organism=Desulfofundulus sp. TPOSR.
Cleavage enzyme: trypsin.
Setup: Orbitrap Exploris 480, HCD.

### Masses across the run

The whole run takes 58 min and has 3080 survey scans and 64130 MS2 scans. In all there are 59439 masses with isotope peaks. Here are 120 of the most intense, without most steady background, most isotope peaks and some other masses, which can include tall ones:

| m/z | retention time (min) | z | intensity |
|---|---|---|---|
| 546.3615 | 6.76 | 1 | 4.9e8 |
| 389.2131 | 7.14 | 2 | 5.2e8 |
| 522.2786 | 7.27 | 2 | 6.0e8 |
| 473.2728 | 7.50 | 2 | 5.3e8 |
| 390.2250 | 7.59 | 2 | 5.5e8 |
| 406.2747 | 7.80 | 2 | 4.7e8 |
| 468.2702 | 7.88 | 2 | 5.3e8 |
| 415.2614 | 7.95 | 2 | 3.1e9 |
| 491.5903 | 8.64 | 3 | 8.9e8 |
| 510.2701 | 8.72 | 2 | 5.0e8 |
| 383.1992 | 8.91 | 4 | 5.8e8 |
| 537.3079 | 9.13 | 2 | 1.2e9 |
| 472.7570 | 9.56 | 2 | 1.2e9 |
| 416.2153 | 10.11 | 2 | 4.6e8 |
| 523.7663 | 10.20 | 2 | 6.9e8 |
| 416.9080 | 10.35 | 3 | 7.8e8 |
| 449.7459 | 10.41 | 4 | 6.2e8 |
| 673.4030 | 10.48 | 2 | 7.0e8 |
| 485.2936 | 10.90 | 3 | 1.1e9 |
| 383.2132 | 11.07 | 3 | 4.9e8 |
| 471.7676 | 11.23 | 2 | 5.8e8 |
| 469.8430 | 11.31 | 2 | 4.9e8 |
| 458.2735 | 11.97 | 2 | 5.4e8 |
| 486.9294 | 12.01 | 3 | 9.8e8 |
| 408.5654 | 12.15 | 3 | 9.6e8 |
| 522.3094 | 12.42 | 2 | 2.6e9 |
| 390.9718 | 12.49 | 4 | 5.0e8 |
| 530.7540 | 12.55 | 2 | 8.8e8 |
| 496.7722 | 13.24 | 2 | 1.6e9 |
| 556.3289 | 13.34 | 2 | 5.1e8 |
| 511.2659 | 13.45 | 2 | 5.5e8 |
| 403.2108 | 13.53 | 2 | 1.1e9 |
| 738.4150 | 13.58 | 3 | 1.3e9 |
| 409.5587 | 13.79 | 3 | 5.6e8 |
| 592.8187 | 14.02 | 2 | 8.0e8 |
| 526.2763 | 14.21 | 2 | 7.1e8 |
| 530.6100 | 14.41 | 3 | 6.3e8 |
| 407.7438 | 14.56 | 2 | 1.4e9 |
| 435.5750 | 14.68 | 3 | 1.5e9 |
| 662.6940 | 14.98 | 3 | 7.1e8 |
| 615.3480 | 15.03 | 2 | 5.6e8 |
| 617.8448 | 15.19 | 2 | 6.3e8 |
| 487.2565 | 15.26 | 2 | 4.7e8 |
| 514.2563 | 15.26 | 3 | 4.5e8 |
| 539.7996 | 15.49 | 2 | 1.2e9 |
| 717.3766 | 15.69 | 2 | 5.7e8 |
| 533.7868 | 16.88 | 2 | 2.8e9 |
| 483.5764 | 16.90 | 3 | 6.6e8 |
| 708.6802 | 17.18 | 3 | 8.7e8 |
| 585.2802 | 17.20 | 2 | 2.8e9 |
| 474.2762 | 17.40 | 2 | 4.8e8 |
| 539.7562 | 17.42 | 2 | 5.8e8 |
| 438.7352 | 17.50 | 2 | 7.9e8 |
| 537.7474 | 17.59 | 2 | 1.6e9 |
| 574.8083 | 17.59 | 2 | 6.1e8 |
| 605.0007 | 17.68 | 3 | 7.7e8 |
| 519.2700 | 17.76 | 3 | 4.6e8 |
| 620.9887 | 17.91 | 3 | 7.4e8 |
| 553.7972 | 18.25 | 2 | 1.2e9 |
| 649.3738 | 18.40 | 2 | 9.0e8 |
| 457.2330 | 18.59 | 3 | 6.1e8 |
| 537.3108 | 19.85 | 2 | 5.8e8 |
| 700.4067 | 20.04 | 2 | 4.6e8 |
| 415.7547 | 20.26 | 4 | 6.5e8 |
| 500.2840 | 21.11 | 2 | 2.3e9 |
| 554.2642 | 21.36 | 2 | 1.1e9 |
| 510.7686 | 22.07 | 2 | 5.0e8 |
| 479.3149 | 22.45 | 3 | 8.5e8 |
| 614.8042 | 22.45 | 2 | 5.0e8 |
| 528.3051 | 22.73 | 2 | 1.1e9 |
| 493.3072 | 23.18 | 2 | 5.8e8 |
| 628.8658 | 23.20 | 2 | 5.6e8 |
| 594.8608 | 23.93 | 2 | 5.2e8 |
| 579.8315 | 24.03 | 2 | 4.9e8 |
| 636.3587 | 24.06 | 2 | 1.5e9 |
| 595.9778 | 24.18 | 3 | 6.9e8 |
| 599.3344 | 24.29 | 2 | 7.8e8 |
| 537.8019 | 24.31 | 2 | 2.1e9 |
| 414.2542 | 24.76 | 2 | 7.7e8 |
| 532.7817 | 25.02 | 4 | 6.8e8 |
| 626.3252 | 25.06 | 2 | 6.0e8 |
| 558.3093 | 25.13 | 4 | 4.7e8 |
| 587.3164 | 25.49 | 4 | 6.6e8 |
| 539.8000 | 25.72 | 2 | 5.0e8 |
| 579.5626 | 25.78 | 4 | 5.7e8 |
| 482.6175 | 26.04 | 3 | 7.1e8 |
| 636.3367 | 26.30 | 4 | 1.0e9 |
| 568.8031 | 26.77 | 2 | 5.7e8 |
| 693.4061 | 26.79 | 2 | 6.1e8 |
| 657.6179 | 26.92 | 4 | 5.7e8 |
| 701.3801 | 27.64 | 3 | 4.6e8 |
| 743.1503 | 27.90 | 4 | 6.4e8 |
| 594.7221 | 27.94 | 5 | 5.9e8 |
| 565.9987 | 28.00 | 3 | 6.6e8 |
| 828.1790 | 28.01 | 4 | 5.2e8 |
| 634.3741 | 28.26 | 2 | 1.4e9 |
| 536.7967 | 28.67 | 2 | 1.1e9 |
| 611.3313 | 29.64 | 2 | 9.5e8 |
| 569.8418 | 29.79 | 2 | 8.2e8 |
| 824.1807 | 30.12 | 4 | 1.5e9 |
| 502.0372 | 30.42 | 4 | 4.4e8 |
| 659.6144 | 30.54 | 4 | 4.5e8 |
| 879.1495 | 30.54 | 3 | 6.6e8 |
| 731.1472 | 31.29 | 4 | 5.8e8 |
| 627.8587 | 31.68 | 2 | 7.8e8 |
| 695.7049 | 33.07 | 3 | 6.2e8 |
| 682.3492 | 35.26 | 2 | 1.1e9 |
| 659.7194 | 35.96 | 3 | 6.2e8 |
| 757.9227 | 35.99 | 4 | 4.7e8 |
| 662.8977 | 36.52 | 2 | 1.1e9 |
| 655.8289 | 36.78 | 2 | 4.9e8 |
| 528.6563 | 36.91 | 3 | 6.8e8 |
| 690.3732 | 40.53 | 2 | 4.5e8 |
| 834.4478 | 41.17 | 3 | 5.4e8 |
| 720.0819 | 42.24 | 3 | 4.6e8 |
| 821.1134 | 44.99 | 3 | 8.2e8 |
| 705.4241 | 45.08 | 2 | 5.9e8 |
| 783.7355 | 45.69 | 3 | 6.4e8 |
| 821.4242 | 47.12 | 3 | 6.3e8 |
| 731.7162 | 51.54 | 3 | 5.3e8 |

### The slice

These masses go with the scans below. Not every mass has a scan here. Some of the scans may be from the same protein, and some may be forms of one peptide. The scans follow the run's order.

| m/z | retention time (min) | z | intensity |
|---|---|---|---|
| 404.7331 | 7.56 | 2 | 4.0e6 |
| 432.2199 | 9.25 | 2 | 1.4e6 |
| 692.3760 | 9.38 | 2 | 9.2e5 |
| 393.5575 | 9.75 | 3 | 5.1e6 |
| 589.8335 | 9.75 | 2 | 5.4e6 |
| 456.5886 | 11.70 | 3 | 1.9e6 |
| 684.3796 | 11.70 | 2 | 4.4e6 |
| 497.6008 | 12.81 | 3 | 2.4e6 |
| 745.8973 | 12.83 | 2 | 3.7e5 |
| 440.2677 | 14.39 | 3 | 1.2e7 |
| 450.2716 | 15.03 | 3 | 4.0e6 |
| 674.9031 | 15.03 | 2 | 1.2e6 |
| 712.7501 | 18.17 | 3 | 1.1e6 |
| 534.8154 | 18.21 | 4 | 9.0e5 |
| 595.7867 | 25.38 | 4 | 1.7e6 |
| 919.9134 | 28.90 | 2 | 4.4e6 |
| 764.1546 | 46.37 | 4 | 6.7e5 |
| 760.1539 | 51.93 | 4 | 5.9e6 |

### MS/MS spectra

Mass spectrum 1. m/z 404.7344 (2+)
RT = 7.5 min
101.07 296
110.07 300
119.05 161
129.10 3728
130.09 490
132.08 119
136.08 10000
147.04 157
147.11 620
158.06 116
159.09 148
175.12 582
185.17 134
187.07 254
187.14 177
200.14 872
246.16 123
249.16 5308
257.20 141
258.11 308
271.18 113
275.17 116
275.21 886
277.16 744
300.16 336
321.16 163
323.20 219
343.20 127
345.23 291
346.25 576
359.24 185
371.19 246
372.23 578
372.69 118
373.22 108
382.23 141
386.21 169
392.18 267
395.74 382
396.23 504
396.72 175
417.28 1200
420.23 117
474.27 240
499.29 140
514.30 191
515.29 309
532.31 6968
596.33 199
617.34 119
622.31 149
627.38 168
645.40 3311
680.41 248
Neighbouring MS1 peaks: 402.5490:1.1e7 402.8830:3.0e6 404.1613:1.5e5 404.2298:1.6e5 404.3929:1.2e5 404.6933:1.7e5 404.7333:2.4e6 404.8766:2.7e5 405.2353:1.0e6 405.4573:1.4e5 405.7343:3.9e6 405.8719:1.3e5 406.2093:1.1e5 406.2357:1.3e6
First choice: YLDAAKK - very strong
Protein: Large ribosomal subunit protein uL1 (rplA, A0A1M6LZI2, Desulfofundulus thermosubterraneus)
What each peak is: [(129.10, "y1-H2O"), (130.09, "y1-NH3"), (136.08, "imm(Y)"), (147.11, "y1"), (187.07, "int. DA"), (200.14, "int. AK"), (249.16, "a2"), (257.20, "y2-H2O"), (258.11, "int. DAA"), (271.18, "int. AAK"), (275.21, "y2"), (277.16, "b2"), (300.16, "int. LDA"), (323.20, "y6 2+"), (346.25, "y3"), (371.19, "int. LDAA"), (386.21, "int. DAAK"), (392.18, "b3"), (417.28, "y4"), (514.30, "y5-H2O"), (515.29, "y5-NH3"), (532.31, "y5"), (627.38, "y6-H2O"), (645.40, "y6")]

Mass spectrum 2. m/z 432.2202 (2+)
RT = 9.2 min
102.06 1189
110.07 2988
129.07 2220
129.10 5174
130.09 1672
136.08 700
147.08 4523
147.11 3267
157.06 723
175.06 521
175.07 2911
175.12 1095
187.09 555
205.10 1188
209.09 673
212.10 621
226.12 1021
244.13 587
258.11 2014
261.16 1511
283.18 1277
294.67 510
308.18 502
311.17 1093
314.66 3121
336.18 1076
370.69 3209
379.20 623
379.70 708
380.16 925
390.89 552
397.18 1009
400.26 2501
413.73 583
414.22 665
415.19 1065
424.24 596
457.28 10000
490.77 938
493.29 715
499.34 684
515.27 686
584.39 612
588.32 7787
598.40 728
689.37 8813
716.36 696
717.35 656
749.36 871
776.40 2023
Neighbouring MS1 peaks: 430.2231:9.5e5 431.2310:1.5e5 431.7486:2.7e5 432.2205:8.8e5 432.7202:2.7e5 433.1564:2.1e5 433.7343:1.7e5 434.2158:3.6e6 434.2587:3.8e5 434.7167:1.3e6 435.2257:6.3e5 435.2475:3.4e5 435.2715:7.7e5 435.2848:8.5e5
First choice: SSTMGPGVK - very strong
Protein: Large ribosomal subunit protein uL1 (rplA, A0A1M6LZI2, Desulfofundulus thermosubterraneus)
What each peak is: [(129.10, "y1-H2O"), (130.09, "y1-NH3"), (147.08, "a2"), (147.11, "y1"), (157.06, "b2-H2O"), (175.07, "b2"), (212.10, "int. GPG"), (258.11, "b3-H2O"), (294.67, "y6 2+"), (311.17, "int. GPGV"), (336.18, "y7-H2O 2+"), (379.70, "y8-H2O 2+"), (400.26, "y4"), (457.28, "y5"), (588.32, "y6"), (689.37, "y7"), (776.40, "y8")]

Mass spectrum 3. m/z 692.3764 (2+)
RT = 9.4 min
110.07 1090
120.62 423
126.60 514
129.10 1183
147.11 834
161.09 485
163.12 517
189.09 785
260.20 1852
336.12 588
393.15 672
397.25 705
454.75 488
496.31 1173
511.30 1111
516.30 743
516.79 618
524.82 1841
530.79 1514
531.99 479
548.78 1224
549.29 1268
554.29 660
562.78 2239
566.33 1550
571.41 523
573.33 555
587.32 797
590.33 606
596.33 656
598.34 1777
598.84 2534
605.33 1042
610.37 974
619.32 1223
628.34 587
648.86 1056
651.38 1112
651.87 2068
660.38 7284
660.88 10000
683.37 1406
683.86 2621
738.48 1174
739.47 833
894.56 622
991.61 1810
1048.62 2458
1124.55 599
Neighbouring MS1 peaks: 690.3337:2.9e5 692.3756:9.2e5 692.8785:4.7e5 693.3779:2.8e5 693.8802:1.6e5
First choice: STM(ox)GPGVKVNHLK - very strong
Protein: Large ribosomal subunit protein uL1 (rplA, A0A1M6LZI2, Desulfofundulus thermosubterraneus)
What each peak is: [(110.07, "imm(H)"), (129.10, "y1-H2O"), (147.11, "y1"), (161.09, "a2"), (189.09, "b2"), (260.20, "y2"), (336.12, "b3"), (393.15, "b4"), (397.25, "y3"), (496.31, "y9 2+"), (511.30, "y4"), (516.30, "y10-NH3 2+"), (524.82, "y10 2+"), (562.78, "b11 2+"), (566.33, "y11-CH4SO 2+"), (598.34, "y11 2+"), (598.84, "y11 2+ M+1"), (610.37, "y5"), (619.32, "b12 2+"), (648.86, "y12 2+"), (660.38, "p-CH4SO 2+"), (660.88, "p-CH4SO 2+ M+1"), (683.37, "p-H2O 2+"), (683.86, "p-NH3 2+"), (894.56, "y8"), (991.61, "y9"), (1048.62, "y10"), (1124.55, "b11")]

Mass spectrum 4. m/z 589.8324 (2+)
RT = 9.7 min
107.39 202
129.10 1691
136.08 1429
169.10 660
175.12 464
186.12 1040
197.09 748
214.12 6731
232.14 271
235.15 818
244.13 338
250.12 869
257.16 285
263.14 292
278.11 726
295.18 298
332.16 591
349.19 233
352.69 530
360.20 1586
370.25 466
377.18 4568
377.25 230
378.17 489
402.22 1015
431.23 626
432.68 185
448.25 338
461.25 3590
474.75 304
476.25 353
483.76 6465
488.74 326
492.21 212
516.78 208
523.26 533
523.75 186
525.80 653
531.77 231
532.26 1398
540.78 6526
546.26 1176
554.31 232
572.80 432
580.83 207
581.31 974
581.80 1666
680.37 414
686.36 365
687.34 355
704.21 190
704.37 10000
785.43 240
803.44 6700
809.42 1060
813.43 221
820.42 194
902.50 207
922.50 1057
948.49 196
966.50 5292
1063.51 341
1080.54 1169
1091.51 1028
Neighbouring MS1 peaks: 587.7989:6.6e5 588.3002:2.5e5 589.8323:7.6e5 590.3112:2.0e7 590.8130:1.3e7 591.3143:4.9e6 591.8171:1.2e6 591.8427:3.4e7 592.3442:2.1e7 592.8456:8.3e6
First choice: AGKIEYRVDK - strong
Protein: Large ribosomal subunit protein uL1 (rplA, A0A1M6LZI2, Desulfofundulus thermosubterraneus)
What each peak is: [(129.10, "y1-H2O"), (136.08, "imm(Y)"), (244.13, "y2-H2O"), (257.16, "b3"), (370.25, "b4"), (516.78, "b9 2+"), (525.80, "y8 2+"), (554.31, "y9 2+"), (580.83, "p-H2O 2+"), (581.31, "p-NH3 2+"), (680.37, "y5"), (809.42, "y6"), (922.50, "y7")]

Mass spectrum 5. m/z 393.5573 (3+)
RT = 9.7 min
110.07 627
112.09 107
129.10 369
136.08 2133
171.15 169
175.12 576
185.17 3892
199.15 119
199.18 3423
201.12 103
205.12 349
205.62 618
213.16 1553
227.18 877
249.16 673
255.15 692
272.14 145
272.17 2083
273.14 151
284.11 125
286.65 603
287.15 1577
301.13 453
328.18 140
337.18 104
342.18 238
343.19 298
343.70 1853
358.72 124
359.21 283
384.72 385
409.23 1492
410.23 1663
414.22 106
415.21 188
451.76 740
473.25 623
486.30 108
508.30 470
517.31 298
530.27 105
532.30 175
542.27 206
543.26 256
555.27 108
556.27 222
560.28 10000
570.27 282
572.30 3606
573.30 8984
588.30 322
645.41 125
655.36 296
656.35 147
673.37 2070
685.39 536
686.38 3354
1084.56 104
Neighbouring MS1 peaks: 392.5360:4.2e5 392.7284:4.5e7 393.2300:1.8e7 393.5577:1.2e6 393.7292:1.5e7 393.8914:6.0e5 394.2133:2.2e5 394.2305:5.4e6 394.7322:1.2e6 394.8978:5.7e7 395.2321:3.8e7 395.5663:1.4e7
Compared with scan 1, this peptide measures about 370.20 Da heavier. Shifted by that mass, divided by the ion's charge: scan 1's y1 to 517.31 (y4 here), y2 to 645.41 (y5 here), y6 2+ to 508.30 (y9 2+ here).
First choice: YLDAAKKVDR - strong
Protein: Large ribosomal subunit protein uL1 (rplA, A0A1M6LZI2, Desulfofundulus thermosubterraneus)
What each peak is: [(112.09, "imm(R-NH3)"), (136.08, "imm(Y)"), (175.12, "y1"), (249.16, "a2"), (272.14, "y2-H2O"), (358.72, "y6 2+"), (451.76, "y8 2+"), (508.30, "y9 2+"), (517.31, "y4"), (645.41, "y5")]

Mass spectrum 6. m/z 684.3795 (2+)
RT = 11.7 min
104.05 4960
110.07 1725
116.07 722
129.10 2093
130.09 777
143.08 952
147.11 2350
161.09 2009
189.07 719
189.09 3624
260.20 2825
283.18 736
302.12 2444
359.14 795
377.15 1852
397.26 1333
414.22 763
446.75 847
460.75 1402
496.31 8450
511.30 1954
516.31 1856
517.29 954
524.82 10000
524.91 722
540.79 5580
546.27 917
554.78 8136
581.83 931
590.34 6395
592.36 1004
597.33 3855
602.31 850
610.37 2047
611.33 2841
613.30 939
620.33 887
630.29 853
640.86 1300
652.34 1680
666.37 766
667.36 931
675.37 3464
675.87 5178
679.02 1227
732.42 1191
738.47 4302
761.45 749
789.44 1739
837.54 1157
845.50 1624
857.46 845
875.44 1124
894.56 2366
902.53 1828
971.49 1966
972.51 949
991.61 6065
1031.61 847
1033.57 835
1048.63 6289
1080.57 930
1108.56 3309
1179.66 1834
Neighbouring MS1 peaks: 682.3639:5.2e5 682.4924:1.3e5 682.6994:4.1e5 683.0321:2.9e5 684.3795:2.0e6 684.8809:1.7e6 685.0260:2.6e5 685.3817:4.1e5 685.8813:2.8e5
Relative to scan 3, this peptide measures about 15.99 Da lighter. Recurring here: scan 3's y3, y4, y5, y8, y9, y9 2+, y10 and y10 2+. Moved by the same mass, divided by the ion's charge: that scan's b4 to 377.15, b11 to 1108.56, b11 2+ to 554.78, b12 2+ to 611.33, y11 2+ to 590.34.
First choice: STMGPGVKVNHLK - very strong
Protein: Large ribosomal subunit protein uL1 (rplA, A0A1M6LZI2, Desulfofundulus thermosubterraneus)
What each peak is: [(104.05, "imm(M)"), (110.07, "imm(H)"), (129.10, "y1-H2O"), (130.09, "y1-NH3"), (147.11, "y1"), (161.09, "a2"), (189.07, "int. MG"), (189.09, "b2"), (260.20, "y2"), (302.12, "b3-H2O"), (359.14, "b4-H2O"), (377.15, "b4"), (397.26, "y3"), (496.31, "y9 2+"), (511.30, "y4"), (516.31, "y10-NH3 2+"), (524.82, "y10 2+"), (546.27, "b11-NH3 2+"), (554.78, "b11 2+"), (590.34, "y11 2+"), (610.37, "y5"), (611.33, "b12 2+"), (630.29, "b7"), (640.86, "y12 2+"), (675.37, "p-H2O 2+"), (675.87, "p-NH3 2+"), (738.47, "y6"), (837.54, "y7"), (857.46, "b9"), (894.56, "y8"), (971.49, "b10"), (991.61, "y9"), (1031.61, "y10-NH3"), (1048.63, "y10"), (1080.57, "a11"), (1108.56, "b11")]

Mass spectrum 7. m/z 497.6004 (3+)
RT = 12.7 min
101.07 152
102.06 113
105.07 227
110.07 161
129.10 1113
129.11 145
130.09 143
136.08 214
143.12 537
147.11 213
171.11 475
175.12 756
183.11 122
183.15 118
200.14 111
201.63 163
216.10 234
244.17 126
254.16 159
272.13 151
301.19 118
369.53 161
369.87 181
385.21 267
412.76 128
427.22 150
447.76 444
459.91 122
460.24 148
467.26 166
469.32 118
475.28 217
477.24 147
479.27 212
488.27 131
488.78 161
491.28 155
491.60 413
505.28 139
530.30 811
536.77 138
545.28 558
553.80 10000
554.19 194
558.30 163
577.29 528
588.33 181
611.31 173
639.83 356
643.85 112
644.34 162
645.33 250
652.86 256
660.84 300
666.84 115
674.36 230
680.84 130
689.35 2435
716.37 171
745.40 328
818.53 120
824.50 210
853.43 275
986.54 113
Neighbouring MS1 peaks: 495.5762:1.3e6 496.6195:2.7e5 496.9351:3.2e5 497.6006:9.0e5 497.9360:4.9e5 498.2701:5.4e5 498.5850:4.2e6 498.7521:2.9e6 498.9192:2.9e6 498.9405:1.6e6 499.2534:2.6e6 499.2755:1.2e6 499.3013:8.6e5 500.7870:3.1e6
First choice: LGVDPRHADQQVR - very strong
Protein: Large ribosomal subunit protein uL1 (rplA, A0A1M6LZI2, Desulfofundulus thermosubterraneus)
What each peak is: [(101.07, "imm(Q)"), (110.07, "imm(H)"), (129.11, "imm(R)"), (143.12, "a2"), (171.11, "b2"), (175.12, "y1"), (254.16, "int. PR"), (272.13, "int. GVD"), (385.21, "b4"), (427.22, "y7 2+"), (459.91, "y12 3+"), (460.24, "y12 3+ M+1"), (530.30, "y4"), (536.77, "b10-NH3 2+"), (545.28, "b10 2+"), (553.80, "y9 2+"), (577.29, "int. PRHAD"), (611.31, "y10 2+"), (645.33, "y5"), (660.84, "y11 2+"), (680.84, "y12-NH3 2+"), (689.35, "y12 2+"), (716.37, "y6"), (853.43, "y7")]

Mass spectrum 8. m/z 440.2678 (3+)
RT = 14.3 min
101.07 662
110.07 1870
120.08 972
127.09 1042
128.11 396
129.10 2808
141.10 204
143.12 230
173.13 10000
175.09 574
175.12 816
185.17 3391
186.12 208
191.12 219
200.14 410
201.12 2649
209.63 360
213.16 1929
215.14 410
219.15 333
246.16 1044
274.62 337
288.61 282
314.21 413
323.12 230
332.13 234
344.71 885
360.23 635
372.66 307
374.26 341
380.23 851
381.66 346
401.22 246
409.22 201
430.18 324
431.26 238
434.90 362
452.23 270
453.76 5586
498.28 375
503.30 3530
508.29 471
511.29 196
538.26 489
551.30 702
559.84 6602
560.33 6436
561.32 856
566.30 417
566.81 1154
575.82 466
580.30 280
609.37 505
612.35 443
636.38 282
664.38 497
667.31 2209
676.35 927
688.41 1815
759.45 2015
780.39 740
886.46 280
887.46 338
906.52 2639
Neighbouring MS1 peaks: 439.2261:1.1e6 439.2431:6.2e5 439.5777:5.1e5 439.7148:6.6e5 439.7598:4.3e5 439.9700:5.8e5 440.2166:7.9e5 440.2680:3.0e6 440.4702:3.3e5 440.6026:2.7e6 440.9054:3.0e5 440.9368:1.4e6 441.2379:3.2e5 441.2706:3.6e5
First choice: TVLVFAKGEKAR - very strong
Protein: Large ribosomal subunit protein uL1 (rplA, A0A1M6LZI2, Desulfofundulus thermosubterraneus)
What each peak is: [(120.08, "imm(F)"), (173.13, "a2"), (175.12, "y1"), (185.17, "int. VL-CO"), (186.12, "int. KG"), (200.14, "int. AK"), (201.12, "b2"), (213.16, "int. VL"), (246.16, "y2"), (314.21, "b3"), (344.71, "y6 2+"), (360.23, "int. LVF"), (380.23, "y7 2+"), (453.76, "y8 2+"), (503.30, "y4"), (559.84, "y10 2+"), (609.37, "y11 2+"), (688.41, "y6"), (759.45, "y7"), (906.52, "y8")]

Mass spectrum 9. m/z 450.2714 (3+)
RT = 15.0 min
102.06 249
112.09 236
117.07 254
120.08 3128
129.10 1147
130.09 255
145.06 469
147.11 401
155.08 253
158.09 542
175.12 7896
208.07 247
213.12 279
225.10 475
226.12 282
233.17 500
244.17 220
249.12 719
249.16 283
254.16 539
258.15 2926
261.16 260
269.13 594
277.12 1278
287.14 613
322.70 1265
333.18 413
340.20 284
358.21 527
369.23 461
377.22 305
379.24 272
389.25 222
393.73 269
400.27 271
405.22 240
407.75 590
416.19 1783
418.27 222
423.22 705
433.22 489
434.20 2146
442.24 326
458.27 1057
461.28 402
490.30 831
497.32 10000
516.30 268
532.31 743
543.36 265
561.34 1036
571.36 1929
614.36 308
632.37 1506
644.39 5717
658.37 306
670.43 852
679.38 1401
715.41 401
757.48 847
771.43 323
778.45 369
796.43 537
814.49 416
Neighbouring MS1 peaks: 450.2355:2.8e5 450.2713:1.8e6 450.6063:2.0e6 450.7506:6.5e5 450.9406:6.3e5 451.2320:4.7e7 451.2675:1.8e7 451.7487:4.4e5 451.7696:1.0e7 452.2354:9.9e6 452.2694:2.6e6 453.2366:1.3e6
First choice: TRTVLVFAKGEK - very strong
Protein: Large ribosomal subunit protein uL1 (rplA, A0A1M6LZI2, Desulfofundulus thermosubterraneus)
What each peak is: [(102.06, "imm(E)"), (112.09, "imm(R-NH3)"), (120.08, "imm(F)"), (129.10, "y1-H2O"), (130.09, "y1-NH3"), (147.11, "y1"), (258.15, "y2-H2O"), (333.18, "y3"), (340.20, "y6 2+"), (458.27, "b4"), (461.28, "y4"), (532.31, "y5"), (543.36, "a5"), (571.36, "b5"), (670.43, "b6"), (679.38, "y6"), (778.45, "y7")]
Likely interfering peptide: SGLFPRPK [z=2] - b2 145.06, y2 244.17, y3 400.27, y4 497.32, y5 644.39, b6 658.37, y6 757.48, y7 814.49

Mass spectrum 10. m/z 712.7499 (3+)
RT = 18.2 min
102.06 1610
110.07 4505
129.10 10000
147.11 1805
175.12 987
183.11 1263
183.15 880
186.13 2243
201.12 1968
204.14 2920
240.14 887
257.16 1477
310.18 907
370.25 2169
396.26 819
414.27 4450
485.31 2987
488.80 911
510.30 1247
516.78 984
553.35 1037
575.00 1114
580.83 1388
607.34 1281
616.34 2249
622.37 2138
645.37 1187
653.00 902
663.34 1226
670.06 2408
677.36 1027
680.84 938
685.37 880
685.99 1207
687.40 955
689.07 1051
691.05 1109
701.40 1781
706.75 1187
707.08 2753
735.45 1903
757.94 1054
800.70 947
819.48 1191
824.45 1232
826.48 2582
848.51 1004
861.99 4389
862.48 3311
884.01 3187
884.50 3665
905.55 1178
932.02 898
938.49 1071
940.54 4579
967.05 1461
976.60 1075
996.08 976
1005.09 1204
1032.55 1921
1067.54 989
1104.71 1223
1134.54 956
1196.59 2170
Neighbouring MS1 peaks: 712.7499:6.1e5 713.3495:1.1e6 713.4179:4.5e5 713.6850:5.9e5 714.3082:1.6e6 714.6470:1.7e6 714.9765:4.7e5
Against scan 4, the neutral mass is about 957.58 Da heavier. Recurring here: that scan's b3, b4 and b9 2+.
First choice: AGKIEYRVDKAGIIHAPIGK - very strong
Protein: Large ribosomal subunit protein uL1 (rplA, A0A1M6LZI2, Desulfofundulus thermosubterraneus)
What each peak is: [(102.06, "imm(E)"), (110.07, "imm(H)"), (129.10, "y1-H2O"), (147.11, "y1"), (186.13, "y2-H2O"), (204.14, "y2"), (240.14, "b3-NH3"), (257.16, "b3"), (370.25, "b4"), (396.26, "y4-H2O"), (414.27, "y4"), (485.31, "y5"), (488.80, "y10 2+"), (516.78, "b9 2+"), (580.83, "b10 2+"), (607.34, "b11-H2O 2+"), (616.34, "b11 2+"), (622.37, "y6"), (689.07, "y19 3+"), (701.40, "b13 2+"), (706.75, "p-H2O 3+"), (707.08, "p-NH3 3+"), (735.45, "y7"), (757.94, "b14 2+"), (819.48, "y15 2+"), (826.48, "b15 2+"), (861.99, "b16 2+"), (884.01, "y16 2+"), (905.55, "y9"), (940.54, "y17 2+"), (967.05, "b18 2+"), (976.60, "y10"), (996.08, "y18-NH3 2+"), (1032.55, "b9")]

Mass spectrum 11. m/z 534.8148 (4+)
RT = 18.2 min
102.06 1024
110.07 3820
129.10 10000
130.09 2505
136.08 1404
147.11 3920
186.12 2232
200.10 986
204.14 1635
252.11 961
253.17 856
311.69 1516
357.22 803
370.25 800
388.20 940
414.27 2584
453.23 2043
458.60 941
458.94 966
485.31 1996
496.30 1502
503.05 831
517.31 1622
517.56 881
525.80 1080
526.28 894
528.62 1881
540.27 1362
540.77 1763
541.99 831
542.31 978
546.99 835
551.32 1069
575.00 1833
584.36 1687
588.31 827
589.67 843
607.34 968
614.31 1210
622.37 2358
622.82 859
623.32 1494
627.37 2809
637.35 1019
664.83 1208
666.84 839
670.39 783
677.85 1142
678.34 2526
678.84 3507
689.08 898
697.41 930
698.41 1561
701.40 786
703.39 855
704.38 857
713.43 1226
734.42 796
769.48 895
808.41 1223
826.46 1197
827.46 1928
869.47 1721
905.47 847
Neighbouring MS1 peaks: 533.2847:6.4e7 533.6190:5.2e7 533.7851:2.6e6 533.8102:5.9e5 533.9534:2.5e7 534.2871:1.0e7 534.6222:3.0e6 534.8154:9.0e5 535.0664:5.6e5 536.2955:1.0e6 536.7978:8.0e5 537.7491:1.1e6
Same neutral mass as scan 10, in a different charge state and at about the same time. Recurring here: scan 10's b4, b13 2+, y1, y2, y4, y5, y6 and y19 3+.
First choice: AGKIEYRVDKAGIIHAPIGK - very strong
Protein: Large ribosomal subunit protein uL1 (rplA, A0A1M6LZI2, Desulfofundulus thermosubterraneus)
What each peak is: [(102.06, "imm(E)"), (110.07, "imm(H)"), (129.10, "y1-H2O"), (130.09, "y1-NH3"), (136.08, "imm(Y)"), (147.11, "y1"), (186.12, "y2-H2O"), (204.14, "y2"), (311.69, "y6 2+"), (370.25, "b4"), (414.27, "y4"), (485.31, "y5"), (551.32, "b15 3+"), (575.00, "b16 3+"), (589.67, "y16 3+"), (607.34, "b17 3+"), (622.37, "y6"), (627.37, "y17 3+"), (689.08, "y19 3+"), (701.40, "b13 2+")]

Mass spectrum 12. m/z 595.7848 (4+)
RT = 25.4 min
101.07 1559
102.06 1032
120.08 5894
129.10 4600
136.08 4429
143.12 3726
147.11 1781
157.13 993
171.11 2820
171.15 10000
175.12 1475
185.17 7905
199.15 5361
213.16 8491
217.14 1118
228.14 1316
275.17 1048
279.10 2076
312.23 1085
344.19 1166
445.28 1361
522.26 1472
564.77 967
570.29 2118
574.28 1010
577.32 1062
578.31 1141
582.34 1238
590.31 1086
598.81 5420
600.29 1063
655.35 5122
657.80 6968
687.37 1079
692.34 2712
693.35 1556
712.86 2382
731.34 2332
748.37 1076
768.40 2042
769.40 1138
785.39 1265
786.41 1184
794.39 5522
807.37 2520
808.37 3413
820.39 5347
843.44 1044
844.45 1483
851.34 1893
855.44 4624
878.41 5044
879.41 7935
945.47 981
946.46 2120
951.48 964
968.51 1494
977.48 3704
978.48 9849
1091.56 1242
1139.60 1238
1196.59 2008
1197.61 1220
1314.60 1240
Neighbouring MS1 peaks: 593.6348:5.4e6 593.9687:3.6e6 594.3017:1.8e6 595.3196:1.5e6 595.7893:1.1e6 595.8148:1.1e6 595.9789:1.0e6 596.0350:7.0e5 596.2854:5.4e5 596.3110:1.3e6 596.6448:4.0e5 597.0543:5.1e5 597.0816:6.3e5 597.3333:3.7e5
First choice: GEKAREAEEAGADFVGAEDMVAK - strong
Protein: Large ribosomal subunit protein uL1 (rplA, A0A1M6LZI2, Desulfofundulus thermosubterraneus)
What each peak is: [(102.06, "imm(E)"), (120.08, "imm(F)"), (129.10, "y1-H2O"), (147.11, "y1"), (564.77, "b11 2+"), (600.29, "b12 2+"), (657.80, "b13 2+"), (692.34, "y6"), (731.34, "b14 2+"), (820.39, "y8"), (1314.60, "b13")]

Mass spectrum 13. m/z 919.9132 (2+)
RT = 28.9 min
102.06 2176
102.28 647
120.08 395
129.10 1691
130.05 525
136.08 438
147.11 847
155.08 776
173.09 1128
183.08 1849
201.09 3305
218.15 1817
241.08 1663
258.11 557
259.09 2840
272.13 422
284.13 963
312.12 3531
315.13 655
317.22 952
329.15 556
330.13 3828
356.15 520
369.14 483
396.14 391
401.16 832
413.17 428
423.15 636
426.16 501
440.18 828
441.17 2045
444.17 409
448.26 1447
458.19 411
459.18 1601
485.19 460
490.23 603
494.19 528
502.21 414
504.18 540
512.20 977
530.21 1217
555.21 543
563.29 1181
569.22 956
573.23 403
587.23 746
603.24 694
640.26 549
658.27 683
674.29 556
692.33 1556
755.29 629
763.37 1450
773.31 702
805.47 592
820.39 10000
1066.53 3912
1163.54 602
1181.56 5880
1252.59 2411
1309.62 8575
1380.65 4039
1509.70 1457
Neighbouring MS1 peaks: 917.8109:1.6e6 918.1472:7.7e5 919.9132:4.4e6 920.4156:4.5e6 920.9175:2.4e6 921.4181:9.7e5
Relative to scan 12, this peptide measures about 541.30 Da lighter. Shared peaks include scan 12's y1, y6 and y8.
First choice: EAEEAGADFVGAEDMVAK - very strong
Protein: Large ribosomal subunit protein uL1 (rplA, A0A1M6LZI2, Desulfofundulus thermosubterraneus)
What each peak is: [(102.06, "a1"), (120.08, "imm(F)"), (129.10, "y1-H2O"), (147.11, "y1"), (173.09, "a2"), (183.08, "b2-H2O"), (201.09, "b2"), (218.15, "y2"), (241.08, "int. EE-H2O"), (258.11, "int. EAG"), (259.09, "int. EE"), (312.12, "b3-H2O"), (315.13, "int. AGAD"), (317.22, "y3"), (329.15, "int. EAGA"), (330.13, "b3"), (441.17, "b4-H2O"), (448.26, "y4"), (459.18, "b4"), (502.21, "a5"), (512.20, "b5-H2O"), (530.21, "b5"), (563.29, "y5"), (569.22, "b6-H2O"), (587.23, "b6"), (640.26, "b7-H2O"), (658.27, "b7"), (692.33, "y6"), (755.29, "b8-H2O"), (763.37, "y7"), (820.39, "y8"), (1066.53, "y10"), (1163.54, "y11-H2O"), (1181.56, "y11"), (1252.59, "y12"), (1309.62, "y13"), (1380.65, "y14"), (1509.70, "y15")]

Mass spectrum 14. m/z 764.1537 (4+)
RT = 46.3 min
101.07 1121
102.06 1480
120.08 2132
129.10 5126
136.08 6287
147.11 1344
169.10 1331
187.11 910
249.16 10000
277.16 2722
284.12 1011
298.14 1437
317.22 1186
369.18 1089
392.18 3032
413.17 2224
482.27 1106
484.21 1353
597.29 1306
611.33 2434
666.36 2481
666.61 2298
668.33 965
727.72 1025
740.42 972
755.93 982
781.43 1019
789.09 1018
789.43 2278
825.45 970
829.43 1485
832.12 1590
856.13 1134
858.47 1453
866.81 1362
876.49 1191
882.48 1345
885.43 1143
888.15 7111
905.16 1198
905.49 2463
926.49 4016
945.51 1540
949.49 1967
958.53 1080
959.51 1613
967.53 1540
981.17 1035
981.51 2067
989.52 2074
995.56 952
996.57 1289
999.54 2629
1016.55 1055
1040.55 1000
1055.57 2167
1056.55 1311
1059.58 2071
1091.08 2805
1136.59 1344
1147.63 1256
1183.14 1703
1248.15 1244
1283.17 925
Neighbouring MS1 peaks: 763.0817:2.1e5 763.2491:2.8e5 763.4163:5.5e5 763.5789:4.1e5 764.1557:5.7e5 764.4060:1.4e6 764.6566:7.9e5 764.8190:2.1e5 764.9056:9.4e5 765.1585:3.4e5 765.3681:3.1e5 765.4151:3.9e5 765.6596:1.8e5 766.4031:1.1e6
First choice: LYDPAEALALVKEM(ox)ASAKFDETVEVAVK - very strong
Protein: Large ribosomal subunit protein uL1 (rplA, A0A1M6LZI2, Desulfofundulus thermosubterraneus)
What each peak is: [(102.06, "imm(E)"), (120.08, "imm(F)"), (129.10, "y1-H2O"), (136.08, "imm(Y)"), (147.11, "y1"), (169.10, "int. PA"), (249.16, "a2"), (277.16, "b2"), (284.12, "int. DPA"), (298.14, "int. PAE"), (317.22, "y3"), (369.18, "int. PAEA"), (392.18, "b3"), (413.17, "int. DPAE"), (482.27, "int. PAEAL"), (666.36, "y25 4+"), (666.61, "y25 4+ M+1"), (727.72, "y20 3+"), (789.09, "y22 3+"), (832.12, "y23 3+"), (885.43, "y16 2+"), (888.15, "y25 3+"), (926.49, "y26 3+"), (949.49, "y17 2+"), (959.51, "b18 2+"), (989.52, "y9"), (1055.57, "y19 2+"), (1091.08, "y20 2+"), (1136.59, "y10"), (1147.63, "y21 2+"), (1183.14, "y22 2+"), (1283.17, "y24 2+")]

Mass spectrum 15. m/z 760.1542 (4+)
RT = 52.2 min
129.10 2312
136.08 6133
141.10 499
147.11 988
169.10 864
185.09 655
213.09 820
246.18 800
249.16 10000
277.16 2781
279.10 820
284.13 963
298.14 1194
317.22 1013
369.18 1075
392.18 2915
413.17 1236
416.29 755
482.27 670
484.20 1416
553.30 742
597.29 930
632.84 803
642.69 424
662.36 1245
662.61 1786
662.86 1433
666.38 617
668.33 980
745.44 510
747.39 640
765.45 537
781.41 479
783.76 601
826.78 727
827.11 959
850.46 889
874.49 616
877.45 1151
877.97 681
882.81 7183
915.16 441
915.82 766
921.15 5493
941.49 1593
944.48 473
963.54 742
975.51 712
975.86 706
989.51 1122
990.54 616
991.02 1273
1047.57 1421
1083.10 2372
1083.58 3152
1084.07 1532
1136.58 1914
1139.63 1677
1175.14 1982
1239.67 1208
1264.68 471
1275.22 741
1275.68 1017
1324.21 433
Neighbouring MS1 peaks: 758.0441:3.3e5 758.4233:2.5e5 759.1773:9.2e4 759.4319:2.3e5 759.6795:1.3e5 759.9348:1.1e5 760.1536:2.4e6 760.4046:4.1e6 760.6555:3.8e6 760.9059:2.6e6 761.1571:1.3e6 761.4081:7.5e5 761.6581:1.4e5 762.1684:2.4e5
Against scan 14, this peptide measures about 16.00 Da lighter. The peaks in common include that scan's b2, b3, y1, y3, y9 and y10. Moved by the same mass, divided by the ion's charge: that scan's y16 2+ to 877.45, y17 2+ to 941.49, y19 2+ to 1047.57, y20 2+ to 1083.10, y21 2+ to 1139.63.
First choice: LYDPAEALALVKEMASAKFDETVEVAVK - very strong
Protein: Large ribosomal subunit protein uL1 (rplA, A0A1M6LZI2, Desulfofundulus thermosubterraneus)
What each peak is: [(129.10, "y1-H2O"), (136.08, "imm(Y)"), (141.10, "int. PA-CO"), (147.11, "y1"), (169.10, "int. PA"), (185.09, "int. DP-CO"), (213.09, "int. DP"), (246.18, "y2"), (249.16, "a2"), (277.16, "b2"), (279.10, "int. YD"), (284.13, "int. DPA"), (298.14, "int. PAE"), (317.22, "y3"), (369.18, "int. PAEA"), (392.18, "b3"), (413.17, "int. DPAE"), (416.29, "y4"), (482.27, "int. PAEAL"), (553.30, "int. PAEALA"), (632.84, "y11 2+"), (662.36, "y25 4+"), (662.61, "y25 4+ M+1"), (662.86, "y25 4+ M+2"), (745.44, "y7"), (747.39, "y14 2+"), (783.76, "y22 3+"), (826.78, "y23 3+"), (850.46, "y24 3+"), (874.49, "y8"), (877.45, "y16 2+"), (882.81, "y25 3+"), (921.15, "y26 3+"), (941.49, "y17 2+"), (944.48, "b9"), (975.51, "y27 3+"), (989.51, "y9"), (991.02, "y18 2+"), (1047.57, "y19 2+"), (1083.10, "y20 2+"), (1136.58, "y10"), (1139.63, "y21 2+"), (1175.14, "y22 2+"), (1239.67, "y23 2+"), (1264.68, "y11")]

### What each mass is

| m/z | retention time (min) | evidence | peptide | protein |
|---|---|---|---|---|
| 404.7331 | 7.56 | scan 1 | YLDAAKK | rplA |
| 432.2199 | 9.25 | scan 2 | SSTMGPGVK | rplA |
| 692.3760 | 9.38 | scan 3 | STM(ox)GPGVKVNHLK | rplA |
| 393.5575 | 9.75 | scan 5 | YLDAAKKVDR | rplA |
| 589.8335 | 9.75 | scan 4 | AGKIEYRVDK | rplA |
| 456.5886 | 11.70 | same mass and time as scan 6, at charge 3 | STMGPGVKVNHLK | rplA |
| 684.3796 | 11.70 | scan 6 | STMGPGVKVNHLK | rplA |
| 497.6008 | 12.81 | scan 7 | LGVDPRHADQQVR | rplA |
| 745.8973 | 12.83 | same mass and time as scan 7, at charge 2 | LGVDPRHADQQVR | rplA |
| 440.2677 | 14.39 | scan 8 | TVLVFAKGEKAR | rplA |
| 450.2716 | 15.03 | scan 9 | TRTVLVFAKGEK | rplA |
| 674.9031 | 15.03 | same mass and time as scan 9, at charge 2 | TRTVLVFAKGEK | rplA |
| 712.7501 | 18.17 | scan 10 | AGKIEYRVDKAGIIHAPIGK | rplA |
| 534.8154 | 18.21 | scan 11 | AGKIEYRVDKAGIIHAPIGK | rplA |
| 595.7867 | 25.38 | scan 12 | GEKAREAEEAGADFVGAEDMVAK | rplA |
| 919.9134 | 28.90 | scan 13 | EAEEAGADFVGAEDMVAK | rplA |
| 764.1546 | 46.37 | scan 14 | LYDPAEALALVKEM(ox)ASAKFDETVEVAVK | rplA |
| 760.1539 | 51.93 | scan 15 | LYDPAEALALVKEMASAKFDETVEVAVK | rplA |

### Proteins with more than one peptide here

- Scans 1, 2, 3, 4, 5, 6, 7, 8, 9, 10, 11, 12, 13, 14 and 15: 12 peptides of Large ribosomal subunit protein uL1 (rplA, A0A1M6LZI2, Desulfofundulus thermosubterraneus). These scans cover residues 8-17, 20-60, 72-103, 159-178 and 216-229 of its 232 residues.